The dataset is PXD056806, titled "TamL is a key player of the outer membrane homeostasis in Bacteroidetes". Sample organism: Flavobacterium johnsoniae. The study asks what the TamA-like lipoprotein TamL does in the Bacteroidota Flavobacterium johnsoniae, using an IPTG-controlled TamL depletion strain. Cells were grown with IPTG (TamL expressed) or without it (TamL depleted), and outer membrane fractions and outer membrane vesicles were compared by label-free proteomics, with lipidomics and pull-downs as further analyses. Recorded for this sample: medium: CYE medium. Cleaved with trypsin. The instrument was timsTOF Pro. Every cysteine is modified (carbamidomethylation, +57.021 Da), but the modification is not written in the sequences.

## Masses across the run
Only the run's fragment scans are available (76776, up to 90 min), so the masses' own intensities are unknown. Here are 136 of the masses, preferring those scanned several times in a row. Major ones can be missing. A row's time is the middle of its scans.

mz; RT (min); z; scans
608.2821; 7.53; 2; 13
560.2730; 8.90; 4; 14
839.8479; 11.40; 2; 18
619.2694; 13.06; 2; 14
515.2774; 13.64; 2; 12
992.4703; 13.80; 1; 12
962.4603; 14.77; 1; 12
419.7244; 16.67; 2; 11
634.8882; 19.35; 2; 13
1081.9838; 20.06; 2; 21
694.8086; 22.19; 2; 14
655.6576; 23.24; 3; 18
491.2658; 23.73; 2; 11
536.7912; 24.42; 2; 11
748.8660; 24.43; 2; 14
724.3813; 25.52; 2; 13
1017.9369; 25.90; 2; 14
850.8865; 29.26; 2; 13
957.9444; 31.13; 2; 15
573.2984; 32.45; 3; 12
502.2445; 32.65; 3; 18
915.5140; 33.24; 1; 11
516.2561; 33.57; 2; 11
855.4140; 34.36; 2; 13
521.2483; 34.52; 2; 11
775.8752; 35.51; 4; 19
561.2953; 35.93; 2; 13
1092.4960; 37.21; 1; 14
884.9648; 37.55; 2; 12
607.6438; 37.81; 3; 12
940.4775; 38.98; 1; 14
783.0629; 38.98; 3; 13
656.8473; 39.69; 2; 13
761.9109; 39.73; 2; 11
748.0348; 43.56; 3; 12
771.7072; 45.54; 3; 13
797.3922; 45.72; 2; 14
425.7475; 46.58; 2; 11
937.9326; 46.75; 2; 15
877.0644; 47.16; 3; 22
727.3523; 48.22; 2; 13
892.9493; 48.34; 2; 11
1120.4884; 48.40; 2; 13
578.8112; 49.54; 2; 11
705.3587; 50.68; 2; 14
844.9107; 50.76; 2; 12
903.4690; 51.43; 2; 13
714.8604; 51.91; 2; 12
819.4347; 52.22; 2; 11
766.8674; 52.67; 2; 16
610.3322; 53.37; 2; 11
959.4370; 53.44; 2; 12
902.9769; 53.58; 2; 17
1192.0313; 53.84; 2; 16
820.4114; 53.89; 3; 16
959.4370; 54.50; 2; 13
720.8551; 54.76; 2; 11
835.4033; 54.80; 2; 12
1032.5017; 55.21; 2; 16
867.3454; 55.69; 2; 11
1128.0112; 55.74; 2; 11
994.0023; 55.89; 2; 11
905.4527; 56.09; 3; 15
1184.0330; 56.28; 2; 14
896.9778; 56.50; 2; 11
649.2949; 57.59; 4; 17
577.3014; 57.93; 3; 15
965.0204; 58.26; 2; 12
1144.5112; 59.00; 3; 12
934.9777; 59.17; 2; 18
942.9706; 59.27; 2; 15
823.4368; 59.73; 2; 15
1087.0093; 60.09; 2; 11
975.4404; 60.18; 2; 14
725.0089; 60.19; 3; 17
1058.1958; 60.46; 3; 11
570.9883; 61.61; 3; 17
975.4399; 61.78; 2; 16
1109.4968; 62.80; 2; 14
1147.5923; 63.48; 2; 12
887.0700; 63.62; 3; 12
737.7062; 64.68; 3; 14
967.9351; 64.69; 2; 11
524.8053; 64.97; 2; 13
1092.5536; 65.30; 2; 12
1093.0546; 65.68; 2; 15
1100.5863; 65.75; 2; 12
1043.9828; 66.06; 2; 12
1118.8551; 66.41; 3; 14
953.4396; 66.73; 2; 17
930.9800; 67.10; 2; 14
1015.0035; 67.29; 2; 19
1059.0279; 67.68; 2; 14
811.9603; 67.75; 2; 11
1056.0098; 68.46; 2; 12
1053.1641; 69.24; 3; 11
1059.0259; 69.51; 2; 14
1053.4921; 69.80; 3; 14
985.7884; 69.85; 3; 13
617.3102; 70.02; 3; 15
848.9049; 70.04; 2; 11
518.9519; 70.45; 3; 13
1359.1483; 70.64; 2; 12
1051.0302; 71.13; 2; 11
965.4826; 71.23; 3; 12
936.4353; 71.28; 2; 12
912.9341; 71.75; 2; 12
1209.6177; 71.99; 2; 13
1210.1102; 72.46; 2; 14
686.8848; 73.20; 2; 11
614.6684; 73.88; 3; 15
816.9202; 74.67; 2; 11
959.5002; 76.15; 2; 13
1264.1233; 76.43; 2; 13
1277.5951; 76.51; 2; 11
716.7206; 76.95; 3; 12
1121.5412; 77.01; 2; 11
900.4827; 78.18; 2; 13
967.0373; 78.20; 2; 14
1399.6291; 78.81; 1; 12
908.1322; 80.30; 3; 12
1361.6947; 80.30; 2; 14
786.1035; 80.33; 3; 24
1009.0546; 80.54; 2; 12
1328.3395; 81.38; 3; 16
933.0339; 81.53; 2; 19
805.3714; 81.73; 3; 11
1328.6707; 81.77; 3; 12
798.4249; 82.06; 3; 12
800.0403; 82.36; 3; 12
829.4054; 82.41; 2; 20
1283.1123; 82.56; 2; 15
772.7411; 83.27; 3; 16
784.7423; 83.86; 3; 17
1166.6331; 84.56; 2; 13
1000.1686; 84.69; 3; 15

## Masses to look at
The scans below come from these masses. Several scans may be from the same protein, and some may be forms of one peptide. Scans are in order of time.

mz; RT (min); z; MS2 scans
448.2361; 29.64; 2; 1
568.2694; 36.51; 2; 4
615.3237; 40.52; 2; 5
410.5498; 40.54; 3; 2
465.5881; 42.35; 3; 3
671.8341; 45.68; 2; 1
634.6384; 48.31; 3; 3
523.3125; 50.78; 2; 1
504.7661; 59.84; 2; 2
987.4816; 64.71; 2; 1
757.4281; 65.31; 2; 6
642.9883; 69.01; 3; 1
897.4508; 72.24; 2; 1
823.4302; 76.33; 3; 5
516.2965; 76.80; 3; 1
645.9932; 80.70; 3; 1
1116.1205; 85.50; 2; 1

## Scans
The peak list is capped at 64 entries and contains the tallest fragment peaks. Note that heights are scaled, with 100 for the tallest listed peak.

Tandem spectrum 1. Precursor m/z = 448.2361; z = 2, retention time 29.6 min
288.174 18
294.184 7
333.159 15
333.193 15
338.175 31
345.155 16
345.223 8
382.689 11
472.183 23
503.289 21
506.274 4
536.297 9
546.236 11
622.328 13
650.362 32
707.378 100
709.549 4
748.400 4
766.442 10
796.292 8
Marked peaks: 333.193 y(3), 503.289 y(5), 650.362 y(6), 707.378 y(7)
Call: STGFGLASR
Chance of being right: 0.99
Source protein: Enoyl-[acyl-carrier-protein] reductase [NADH] (fabV, A5FE91)

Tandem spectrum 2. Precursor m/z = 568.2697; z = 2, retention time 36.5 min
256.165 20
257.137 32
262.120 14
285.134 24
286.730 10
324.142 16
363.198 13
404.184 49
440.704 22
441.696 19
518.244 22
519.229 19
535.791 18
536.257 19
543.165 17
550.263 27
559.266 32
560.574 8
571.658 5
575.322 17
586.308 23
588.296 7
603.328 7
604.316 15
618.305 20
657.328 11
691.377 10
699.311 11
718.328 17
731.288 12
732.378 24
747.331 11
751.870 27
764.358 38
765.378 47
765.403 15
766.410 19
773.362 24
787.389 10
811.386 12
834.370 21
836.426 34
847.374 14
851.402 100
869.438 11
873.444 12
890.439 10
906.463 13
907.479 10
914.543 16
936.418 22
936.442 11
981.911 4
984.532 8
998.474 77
Marked peaks: 404.184 y(4), 764.358 y(7), 851.402 y(8), 998.474 y(9), 285.134 b(2), 519.229 b(4), 847.374 b(7), 747.331 y(7)-NH3, 834.370 y(8)-NH3, 257.137 a(2), 559.266 prec-H2O 2+
Call: HFSFNVDGGR
Chance of being right: 0.99
Source protein: UvrABC system protein A (SAMN05444388_105175, A0A1M7BNG6)

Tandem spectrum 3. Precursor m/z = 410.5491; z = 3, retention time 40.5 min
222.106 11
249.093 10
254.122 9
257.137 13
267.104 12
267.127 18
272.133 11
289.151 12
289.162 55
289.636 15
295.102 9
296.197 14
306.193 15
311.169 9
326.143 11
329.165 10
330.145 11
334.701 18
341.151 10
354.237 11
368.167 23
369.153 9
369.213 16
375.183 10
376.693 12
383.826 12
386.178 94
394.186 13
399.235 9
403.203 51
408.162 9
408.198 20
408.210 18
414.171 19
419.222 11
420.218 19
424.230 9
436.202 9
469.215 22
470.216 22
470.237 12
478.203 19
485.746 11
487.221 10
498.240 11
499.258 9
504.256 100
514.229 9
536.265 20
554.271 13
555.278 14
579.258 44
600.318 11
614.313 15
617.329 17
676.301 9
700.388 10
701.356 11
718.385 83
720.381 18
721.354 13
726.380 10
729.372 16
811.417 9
Marked peaks: 289.162 y(3), 403.203 y(4), 504.256 y(5), 617.329 y(6), 718.385 y(7), 726.380 b(6), 272.133 y(3)-NH3, 386.178 y(4)-NH3, 487.221 y(5)-NH3, 600.318 y(6)-NH3, 700.388 y(7)-H2O, 701.356 y(7)-NH3, 419.222 y(8)-H2O 2+
Call: NLFHTITNGGR
Chance of being right: 0.99
Source protein: Cytochrome c oxidase cbb3-type subunit 3 (SAMN05444388_105283, A0A1M7BGB3)

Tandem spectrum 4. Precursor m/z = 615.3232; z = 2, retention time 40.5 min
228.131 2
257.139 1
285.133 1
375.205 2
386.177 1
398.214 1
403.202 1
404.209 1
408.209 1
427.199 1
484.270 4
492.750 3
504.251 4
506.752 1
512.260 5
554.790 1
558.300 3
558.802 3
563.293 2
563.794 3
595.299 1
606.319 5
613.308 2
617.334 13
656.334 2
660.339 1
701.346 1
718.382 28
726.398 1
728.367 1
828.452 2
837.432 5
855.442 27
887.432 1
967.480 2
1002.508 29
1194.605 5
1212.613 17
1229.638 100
Same neutral mass as scan 3, in a different charge state and at about the same time. The peaks in common include that scan's b(6), y(4), y(5), y(6) and y(7).
Marked peaks: 403.202 y(4), 504.251 y(5), 617.334 y(6), 718.382 y(7), 855.442 y(8), 1002.508 y(9), 558.300 y(10) 2+, 228.131 b(2), 375.205 b(3), 512.260 b(4), 613.308 b(5), 726.398 b(6), 386.177 y(4)-NH3, 837.432 y(8)-H2O, 492.750 y(9)-H2O 2+, 595.299 b(5)-H2O, 606.319 prec-H2O 2+, 1229.638 prec, 257.139 internal FH-CO, 285.133 internal FH, 558.802 y(10) 2+ iso1
Call: NLFHTITNGGR
Chance of being right: 0.99
Source protein: Cytochrome c oxidase cbb3-type subunit 3 (SAMN05444388_105283, A0A1M7BGB3)

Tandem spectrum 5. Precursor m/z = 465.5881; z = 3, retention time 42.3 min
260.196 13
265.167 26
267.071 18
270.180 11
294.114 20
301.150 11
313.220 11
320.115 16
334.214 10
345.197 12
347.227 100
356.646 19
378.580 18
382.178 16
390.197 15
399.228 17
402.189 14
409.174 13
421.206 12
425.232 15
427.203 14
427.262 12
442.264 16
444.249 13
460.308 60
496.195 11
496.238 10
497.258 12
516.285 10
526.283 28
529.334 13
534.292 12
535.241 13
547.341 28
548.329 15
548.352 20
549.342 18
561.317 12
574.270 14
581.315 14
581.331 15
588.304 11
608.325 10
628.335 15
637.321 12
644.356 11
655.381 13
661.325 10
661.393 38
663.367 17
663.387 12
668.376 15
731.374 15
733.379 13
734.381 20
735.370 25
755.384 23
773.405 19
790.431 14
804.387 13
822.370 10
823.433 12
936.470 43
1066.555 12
Marked peaks: 260.196 y(2), 347.227 y(3), 460.308 y(4), 547.341 y(5), 661.393 y(6), 790.431 y(7), 313.220 b(3), 442.264 b(4), 734.381 b(6), 529.334 y(5)-H2O, 265.167 y(5)-H2O 2+, 644.356 y(6)-NH3, 773.405 y(7)-NH3, 936.470 y(8)-NH3, 425.232 b(4)-NH3, 588.304 b(5)-NH3, 534.292 internal KLEY, 535.241 internal LEYE
Call: AKLEYENSLSLK
Chance of being right: 0.99
Source protein: Cytochrome c oxidase cbb3-type subunit 3 (SAMN05444388_105283, A0A1M7BGB3)

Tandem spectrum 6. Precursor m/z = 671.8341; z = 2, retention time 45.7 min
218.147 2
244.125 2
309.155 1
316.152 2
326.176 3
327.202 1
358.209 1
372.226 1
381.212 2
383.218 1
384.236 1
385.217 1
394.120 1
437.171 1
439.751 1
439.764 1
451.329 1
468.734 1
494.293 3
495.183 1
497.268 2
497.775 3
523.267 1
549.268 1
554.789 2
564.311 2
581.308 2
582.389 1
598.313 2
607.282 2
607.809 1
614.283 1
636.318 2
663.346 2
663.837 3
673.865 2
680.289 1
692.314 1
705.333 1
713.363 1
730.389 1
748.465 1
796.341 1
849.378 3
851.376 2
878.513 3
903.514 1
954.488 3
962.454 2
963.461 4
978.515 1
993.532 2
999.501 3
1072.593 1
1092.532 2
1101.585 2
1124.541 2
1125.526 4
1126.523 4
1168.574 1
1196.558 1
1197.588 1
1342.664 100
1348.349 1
Marked peaks: 218.147 y(2), 381.212 y(3), 494.293 y(4), 383.218 y(6) 2+, 878.513 y(7), 439.764 y(7) 2+, 993.532 y(8), 497.268 y(8) 2+, 554.789 y(9) 2+, 636.318 y(10) 2+, 849.378 b(7), 962.454 b(8), 1125.526 b(9), 1196.558 b(10), 1342.664 prec, 497.775 y(8) 2+ iso1, 1126.523 b(9) iso1
Call: AYDDIRDLYAK
Chance of being right: 0.90
Source protein: UvrABC system protein A (SAMN05444388_105175, A0A1M7BNG6)

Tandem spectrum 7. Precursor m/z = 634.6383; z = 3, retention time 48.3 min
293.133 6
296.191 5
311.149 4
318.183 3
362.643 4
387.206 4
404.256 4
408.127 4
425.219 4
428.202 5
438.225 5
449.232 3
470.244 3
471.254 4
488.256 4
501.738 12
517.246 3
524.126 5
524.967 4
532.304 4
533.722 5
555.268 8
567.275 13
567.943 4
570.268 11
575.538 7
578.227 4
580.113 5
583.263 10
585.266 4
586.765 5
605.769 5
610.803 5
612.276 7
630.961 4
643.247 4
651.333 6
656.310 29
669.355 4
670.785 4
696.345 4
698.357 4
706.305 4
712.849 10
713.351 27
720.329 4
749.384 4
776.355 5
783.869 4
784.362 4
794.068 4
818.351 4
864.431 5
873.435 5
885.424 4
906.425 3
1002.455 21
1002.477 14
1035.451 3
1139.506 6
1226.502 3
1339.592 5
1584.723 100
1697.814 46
Marked peaks: 1002.477 y(9), 501.738 y(9) 2+, 1139.506 y(10), 570.268 y(10) 2+, 656.310 y(12) 2+, 712.849 y(13) 2+, 1584.723 y(14), 1697.814 y(15), 318.183 b(3), 471.254 y(4)-NH3, 783.869 y(14)-H2O 2+, 784.362 y(14)-NH3 2+, 387.206 internal ICL, 488.256 internal ICLT, 643.247 internal PAGCEQ
Call: GFICLTAHPAGCEQNVK
Chance of being right: 0.90
Source protein: Enoyl-[acyl-carrier-protein] reductase [NADH] (fabV, A5FE91)

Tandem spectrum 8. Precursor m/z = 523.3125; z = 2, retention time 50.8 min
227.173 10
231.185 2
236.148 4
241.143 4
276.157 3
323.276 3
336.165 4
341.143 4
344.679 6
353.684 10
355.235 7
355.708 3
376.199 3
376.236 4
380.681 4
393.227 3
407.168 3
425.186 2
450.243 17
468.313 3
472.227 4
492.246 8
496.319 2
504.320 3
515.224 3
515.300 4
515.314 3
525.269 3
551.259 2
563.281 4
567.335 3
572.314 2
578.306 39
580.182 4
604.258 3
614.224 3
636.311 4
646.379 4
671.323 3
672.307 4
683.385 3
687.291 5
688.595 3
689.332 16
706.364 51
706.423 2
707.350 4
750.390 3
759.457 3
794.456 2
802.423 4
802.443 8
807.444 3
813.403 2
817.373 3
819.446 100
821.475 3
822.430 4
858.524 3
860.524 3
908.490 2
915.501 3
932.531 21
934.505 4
Marked peaks: 393.227 y(3), 450.243 y(4), 578.306 y(5), 706.364 y(6), 353.684 y(6) 2+, 819.446 y(7), 932.531 y(8), 227.173 b(2), 468.313 b(4), 376.199 y(3)-NH3, 689.332 y(6)-NH3, 802.423 y(7)-NH3, 915.501 y(8)-NH3, 355.235 internal LLQ
Call: ILLQQGFAR
Chance of being right: 0.99
Source protein: UvrABC system protein A (SAMN05444388_105175, A0A1M7BNG6)

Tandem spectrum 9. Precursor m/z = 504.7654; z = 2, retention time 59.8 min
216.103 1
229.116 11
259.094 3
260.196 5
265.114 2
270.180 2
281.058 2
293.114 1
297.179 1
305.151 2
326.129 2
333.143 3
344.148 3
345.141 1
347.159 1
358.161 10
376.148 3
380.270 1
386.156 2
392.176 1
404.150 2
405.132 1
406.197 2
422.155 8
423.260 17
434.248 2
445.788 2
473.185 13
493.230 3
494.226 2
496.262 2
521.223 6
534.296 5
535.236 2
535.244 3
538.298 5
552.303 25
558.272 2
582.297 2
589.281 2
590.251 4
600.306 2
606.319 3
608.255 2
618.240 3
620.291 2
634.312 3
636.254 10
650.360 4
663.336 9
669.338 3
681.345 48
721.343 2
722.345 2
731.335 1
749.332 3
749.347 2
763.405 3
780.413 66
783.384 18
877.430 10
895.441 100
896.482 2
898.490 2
Marked peaks: 260.196 y(2), 423.260 y(3), 552.303 y(4), 681.345 y(5), 780.413 y(6), 895.441 y(7), 229.116 b(2), 749.332 b(6), 534.296 y(4)-H2O, 663.336 y(5)-H2O, 877.430 y(7)-H2O, 721.343 a(6), 259.094 internal EE, 293.114 internal EY, 344.148 internal DVE, 358.161 internal VEE, 406.197 internal EYL, 422.155 internal EEY, 473.185 internal DVEE, 521.223 internal VEEY, 535.236 internal EEYL
Call: IDVEEYLK
Chance of being right: 0.99
Source protein: Cytochrome c oxidase cbb3-type subunit 3 (SAMN05444388_105283, A0A1M7BGB3)

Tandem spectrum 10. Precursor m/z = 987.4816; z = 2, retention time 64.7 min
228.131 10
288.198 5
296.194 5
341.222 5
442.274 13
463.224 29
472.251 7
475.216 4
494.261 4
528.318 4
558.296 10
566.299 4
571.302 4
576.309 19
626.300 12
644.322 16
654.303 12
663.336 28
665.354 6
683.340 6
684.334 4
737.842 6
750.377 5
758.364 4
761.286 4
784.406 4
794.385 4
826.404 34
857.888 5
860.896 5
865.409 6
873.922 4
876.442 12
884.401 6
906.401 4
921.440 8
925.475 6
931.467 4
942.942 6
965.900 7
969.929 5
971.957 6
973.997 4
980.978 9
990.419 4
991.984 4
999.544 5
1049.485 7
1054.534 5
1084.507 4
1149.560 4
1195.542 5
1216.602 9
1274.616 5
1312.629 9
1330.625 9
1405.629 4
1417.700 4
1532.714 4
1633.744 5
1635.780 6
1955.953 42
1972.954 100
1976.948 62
Marked peaks: 463.224 y(4), 576.309 y(5), 663.336 y(6), 826.404 y(7), 925.475 y(8), 1216.602 y(10), 1330.625 y(12), 1532.714 y(14), 1633.744 y(15), 873.922 y(16) 2+, 228.131 b(2), 341.222 b(3), 442.274 b(4), 644.322 b(6), 758.364 b(8), 921.440 b(9), 1049.485 b(10), 558.296 y(5)-H2O, 1312.629 y(12)-H2O, 865.409 y(16)-NH3 2+, 683.340 b(7)-H2O
Call: NILTDSGGYQVYSLSSNR
Chance of being right: 0.99
Source protein: Queuine tRNA-ribosyltransferase (tgt, A5FNZ0)

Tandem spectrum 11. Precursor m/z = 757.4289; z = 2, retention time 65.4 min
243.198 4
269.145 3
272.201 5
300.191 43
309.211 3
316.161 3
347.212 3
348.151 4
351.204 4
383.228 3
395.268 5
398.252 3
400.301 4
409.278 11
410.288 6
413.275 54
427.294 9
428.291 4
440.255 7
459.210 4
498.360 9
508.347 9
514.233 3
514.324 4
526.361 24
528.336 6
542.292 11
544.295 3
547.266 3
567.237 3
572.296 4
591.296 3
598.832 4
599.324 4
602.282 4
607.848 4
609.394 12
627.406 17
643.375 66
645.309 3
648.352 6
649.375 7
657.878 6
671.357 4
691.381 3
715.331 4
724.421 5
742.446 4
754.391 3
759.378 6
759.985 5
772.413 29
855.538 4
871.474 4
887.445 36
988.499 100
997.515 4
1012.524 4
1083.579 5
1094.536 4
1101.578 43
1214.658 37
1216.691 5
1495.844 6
Marked peaks: 643.375 y(7), 772.413 y(8), 887.445 y(9), 988.499 y(10), 1101.578 y(11), 1214.658 y(12), 300.191 b(3), 413.275 b(4), 526.361 b(5), 627.406 b(6), 871.474 b(8), 542.292 y(11)-H2O 2+, 598.832 y(12)-H2O 2+, 599.324 y(12)-NH3 2+, 395.268 b(4)-H2O, 508.347 b(5)-H2O, 609.394 b(6)-H2O, 724.421 b(7)-H2O, 498.360 a(5), 459.210 internal LTDE
Call: TVVLLTDEPSLAAGK
Chance of being right: 0.90
Source protein: Cytochrome c oxidase cbb3-type subunit 3 (SAMN05444388_105283, A0A1M7BGB3)

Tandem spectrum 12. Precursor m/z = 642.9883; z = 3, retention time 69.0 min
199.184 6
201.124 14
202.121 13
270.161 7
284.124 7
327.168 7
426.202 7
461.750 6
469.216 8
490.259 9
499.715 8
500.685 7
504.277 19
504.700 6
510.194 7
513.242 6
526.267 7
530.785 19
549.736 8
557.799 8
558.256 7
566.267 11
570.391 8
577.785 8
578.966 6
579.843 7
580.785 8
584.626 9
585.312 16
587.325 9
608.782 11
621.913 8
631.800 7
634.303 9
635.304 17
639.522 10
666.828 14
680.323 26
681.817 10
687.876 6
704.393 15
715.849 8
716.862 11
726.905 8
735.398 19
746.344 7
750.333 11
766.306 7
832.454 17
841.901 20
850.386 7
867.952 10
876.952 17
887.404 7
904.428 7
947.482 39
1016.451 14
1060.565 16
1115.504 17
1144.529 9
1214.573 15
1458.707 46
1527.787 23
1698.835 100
Marked peaks: 635.304 y(5), 750.333 y(6), 887.404 y(7), 1115.504 y(9), 558.256 y(9) 2+, 1214.573 y(10), 1527.787 y(13), 1698.835 y(15), 499.715 y(8)-H2O 2+, 549.736 y(9)-NH3 2+, 201.124 a(2)
Call: DLGNTVIVVEHDEDIMK
Chance of being right: 0.99
Source protein: UvrABC system protein A (SAMN05444388_105175, A0A1M7BNG6)
Likely co-fragmented peptide: LLIDQSLSEIR, charge 2, m/z 643.87; its peaks: 504.277 y(4), 704.393 y(6), 832.454 y(7), 947.482 y(8), 1060.565 y(9)

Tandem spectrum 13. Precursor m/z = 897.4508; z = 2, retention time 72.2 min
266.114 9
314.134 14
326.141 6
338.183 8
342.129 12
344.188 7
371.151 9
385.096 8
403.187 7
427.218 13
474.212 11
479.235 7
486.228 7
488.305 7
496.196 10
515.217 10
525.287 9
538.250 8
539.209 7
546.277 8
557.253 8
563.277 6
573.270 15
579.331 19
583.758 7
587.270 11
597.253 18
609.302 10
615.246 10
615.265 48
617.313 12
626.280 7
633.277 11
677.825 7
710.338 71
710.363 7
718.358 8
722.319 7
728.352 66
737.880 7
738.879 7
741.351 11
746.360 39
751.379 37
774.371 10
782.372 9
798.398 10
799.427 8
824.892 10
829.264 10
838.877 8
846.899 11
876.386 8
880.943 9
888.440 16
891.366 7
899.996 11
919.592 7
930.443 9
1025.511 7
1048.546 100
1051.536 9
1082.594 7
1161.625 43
Marked peaks: 338.183 y(2), 579.331 y(5), 751.379 y(7), 1048.546 y(10), 1161.625 y(11), 403.187 b(4), 633.277 b(6), 746.360 b(7), 930.443 b(9), 737.880 y(14)-H2O 2+, 615.265 b(6)-H2O, 728.352 b(7)-H2O, 1025.511 b(10)-H2O, 888.440 prec-H2O 2+
Call: EATTETLPSIGDLAGYR
Chance of being right: 0.90
Source protein: Enoyl-[acyl-carrier-protein] reductase [NADH] (fabV, A5FE91)

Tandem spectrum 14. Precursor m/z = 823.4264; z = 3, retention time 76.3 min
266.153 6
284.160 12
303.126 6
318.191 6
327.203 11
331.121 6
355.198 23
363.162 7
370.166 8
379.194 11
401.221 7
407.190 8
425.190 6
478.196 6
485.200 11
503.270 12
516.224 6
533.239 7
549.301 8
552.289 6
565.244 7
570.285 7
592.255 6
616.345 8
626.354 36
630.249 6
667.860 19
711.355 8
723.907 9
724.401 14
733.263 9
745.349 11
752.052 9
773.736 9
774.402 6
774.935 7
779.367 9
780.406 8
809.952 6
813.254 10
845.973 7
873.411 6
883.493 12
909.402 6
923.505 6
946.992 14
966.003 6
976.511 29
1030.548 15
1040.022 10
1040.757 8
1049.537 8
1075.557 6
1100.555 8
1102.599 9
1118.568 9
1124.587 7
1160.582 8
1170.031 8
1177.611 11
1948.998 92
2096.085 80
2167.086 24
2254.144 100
Marked peaks: 626.354 y(6), 883.493 y(8), 1030.548 y(9), 1177.611 y(10), 723.907 y(13) 2+, 809.952 y(15) 2+, 1948.998 y(19), 2096.085 y(20), 2167.086 y(21), 2254.144 y(22), 752.052 y(22) 3+, 779.367 b(8), 966.003 y(19)-H2O 2+, 1040.022 y(20)-NH3 2+, 1075.557 y(21)-NH3 2+, 1118.568 y(22)-H2O 2+, 284.160 b(3)-H2O, 355.198 b(4)-H2O, 1124.587 b(22)-NH3 2+
Call: ITSAFGSDAATIGVFFEKPPVEGK
Chance of being right: 0.90
Source protein: Enoyl-[acyl-carrier-protein] reductase [NADH] (fabV, A5FE91)

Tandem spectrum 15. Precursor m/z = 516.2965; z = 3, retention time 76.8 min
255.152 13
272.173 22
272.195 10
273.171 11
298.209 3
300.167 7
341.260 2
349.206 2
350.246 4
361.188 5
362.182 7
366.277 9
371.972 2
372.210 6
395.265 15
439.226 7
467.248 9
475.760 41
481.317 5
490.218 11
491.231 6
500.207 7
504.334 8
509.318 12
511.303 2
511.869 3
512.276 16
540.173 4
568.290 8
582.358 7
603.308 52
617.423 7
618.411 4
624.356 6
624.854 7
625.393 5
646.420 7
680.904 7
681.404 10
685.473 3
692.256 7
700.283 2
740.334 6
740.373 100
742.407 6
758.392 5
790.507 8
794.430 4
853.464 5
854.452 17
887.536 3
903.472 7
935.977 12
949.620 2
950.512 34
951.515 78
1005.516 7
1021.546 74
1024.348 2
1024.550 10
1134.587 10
Marked peaks: 361.188 y(3), 490.218 y(4), 603.308 y(5), 740.373 y(6), 853.464 y(7), 950.512 y(8), 475.760 y(8) 2+, 1021.546 y(9), 624.356 y(11) 2+, 680.904 y(12) 2+, 300.167 b(2), 467.248 y(8)-NH3 2+, 272.173 a(2), 395.265 internal LLAP, 624.854 y(11) 2+ iso1, 681.404 y(12) 2+ iso1
Call: WLLLAPIHLEEGR
Chance of being right: 0.99
Source protein: UvrABC system protein A (SAMN05444388_105175, A0A1M7BNG6)

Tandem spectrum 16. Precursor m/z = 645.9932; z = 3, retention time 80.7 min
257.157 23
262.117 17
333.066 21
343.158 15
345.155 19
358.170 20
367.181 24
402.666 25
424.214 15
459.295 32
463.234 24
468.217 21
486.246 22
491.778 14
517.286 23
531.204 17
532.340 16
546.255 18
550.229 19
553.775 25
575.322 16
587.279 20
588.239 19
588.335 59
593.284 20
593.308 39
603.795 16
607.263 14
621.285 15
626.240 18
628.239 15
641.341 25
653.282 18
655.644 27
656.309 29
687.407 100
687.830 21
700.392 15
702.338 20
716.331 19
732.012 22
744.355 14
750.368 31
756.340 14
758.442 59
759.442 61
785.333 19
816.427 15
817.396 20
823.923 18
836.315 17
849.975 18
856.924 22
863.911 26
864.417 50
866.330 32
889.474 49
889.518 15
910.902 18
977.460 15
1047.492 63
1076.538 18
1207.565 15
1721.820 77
Marked peaks: 459.295 y(4), 588.335 y(5), 687.407 y(6), 758.442 y(7), 889.474 y(8), 1047.492 b(9), 593.308 y(10)-H2O 2+, 468.217 b(5)-NH3, 716.331 b(7)-NH3
Call: AAIDNFTQWMAVELAQK
Chance of being right: 0.90
Source protein: NAD(P)-dependent dehydrogenase, short-chain alcohol dehydrogenase family (SAMN05444388_11266, A0A1M5TWQ8)

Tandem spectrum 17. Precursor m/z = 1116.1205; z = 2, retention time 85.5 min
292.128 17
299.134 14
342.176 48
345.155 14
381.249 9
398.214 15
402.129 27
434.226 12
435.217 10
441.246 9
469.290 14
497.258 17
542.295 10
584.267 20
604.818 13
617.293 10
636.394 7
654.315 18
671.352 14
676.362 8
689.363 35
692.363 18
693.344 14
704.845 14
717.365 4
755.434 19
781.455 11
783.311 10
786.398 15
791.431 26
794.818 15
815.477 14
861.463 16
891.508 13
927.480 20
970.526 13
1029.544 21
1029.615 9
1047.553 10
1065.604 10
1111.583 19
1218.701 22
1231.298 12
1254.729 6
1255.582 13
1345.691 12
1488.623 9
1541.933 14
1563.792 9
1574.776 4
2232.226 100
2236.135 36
Marked peaks: 435.217 y(5), 692.363 y(8), 791.431 y(9), 342.176 b(3), 441.246 b(4), 542.295 b(5), 689.363 b(6), 671.352 b(6)-H2O
Call: NINVTFPLDILTVVTGVSGSGK
Chance of being right: 0.90
Source protein: UvrABC system protein A (SAMN05444388_105175, A0A1M7BNG6)

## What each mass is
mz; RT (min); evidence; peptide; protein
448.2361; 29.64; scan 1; STGFGLASR; fabV
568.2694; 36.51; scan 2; HFSFNVDGGR; UvrABC system protein A (A0A1M7BNG6)
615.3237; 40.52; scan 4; NLFHTITNGGR; Cytochrome c oxidase cbb3-type subunit 3 (A0A1M7BGB3)
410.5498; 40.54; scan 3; NLFHTITNGGR; Cytochrome c oxidase cbb3-type subunit 3 (A0A1M7BGB3)
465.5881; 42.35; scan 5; AKLEYENSLSLK; Cytochrome c oxidase cbb3-type subunit 3 (A0A1M7BGB3)
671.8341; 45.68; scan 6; AYDDIRDLYAK; UvrABC system protein A (A0A1M7BNG6)
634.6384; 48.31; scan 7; GFICLTAHPAGCEQNVK; fabV
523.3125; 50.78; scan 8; ILLQQGFAR; UvrABC system protein A (A0A1M7BNG6)
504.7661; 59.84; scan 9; IDVEEYLK; Cytochrome c oxidase cbb3-type subunit 3 (A0A1M7BGB3)
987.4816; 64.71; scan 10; NILTDSGGYQVYSLSSNR; tgt
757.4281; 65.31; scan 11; TVVLLTDEPSLAAGK; Cytochrome c oxidase cbb3-type subunit 3 (A0A1M7BGB3)
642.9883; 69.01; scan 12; DLGNTVIVVEHDEDIMK; UvrABC system protein A (A0A1M7BNG6)
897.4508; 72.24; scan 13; EATTETLPSIGDLAGYR; fabV
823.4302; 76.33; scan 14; ITSAFGSDAATIGVFFEKPPVEGK; fabV
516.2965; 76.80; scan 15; WLLLAPIHLEEGR; UvrABC system protein A (A0A1M7BNG6)
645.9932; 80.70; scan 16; AAIDNFTQWMAVELAQK; NAD(P)-dependent dehydrogenase, short-chain alcohol dehydrogenase family (A0A1M5TWQ8)
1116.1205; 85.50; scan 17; NINVTFPLDILTVVTGVSGSGK; UvrABC system protein A (A0A1M7BNG6)

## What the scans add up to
- Scans 1, 7, 13 and 14: 4 peptides of Enoyl-[acyl-carrier-protein] reductase [NADH] (fabV, A5FE91). These scans cover residues 9-25, 49-81 and 350-366 of its 396 residues.
- Scans 2, 6, 8, 12, 15 and 17: 6 peptides of UvrABC system protein A (SAMN05444388_105175, A0A1M7BNG6). These scans cover residues 158-170, 178-186, 527-543, 613-634, 695-705 and 718-727 of its 931 residues.
- Scans 3, 4, 5, 9 and 11: 4 peptides of Cytochrome c oxidase cbb3-type subunit 3 (SAMN05444388_105283, A0A1M7BGB3). These scans cover residues 75-86, 169-176, 186-200 and 236-246 of its 313 residues.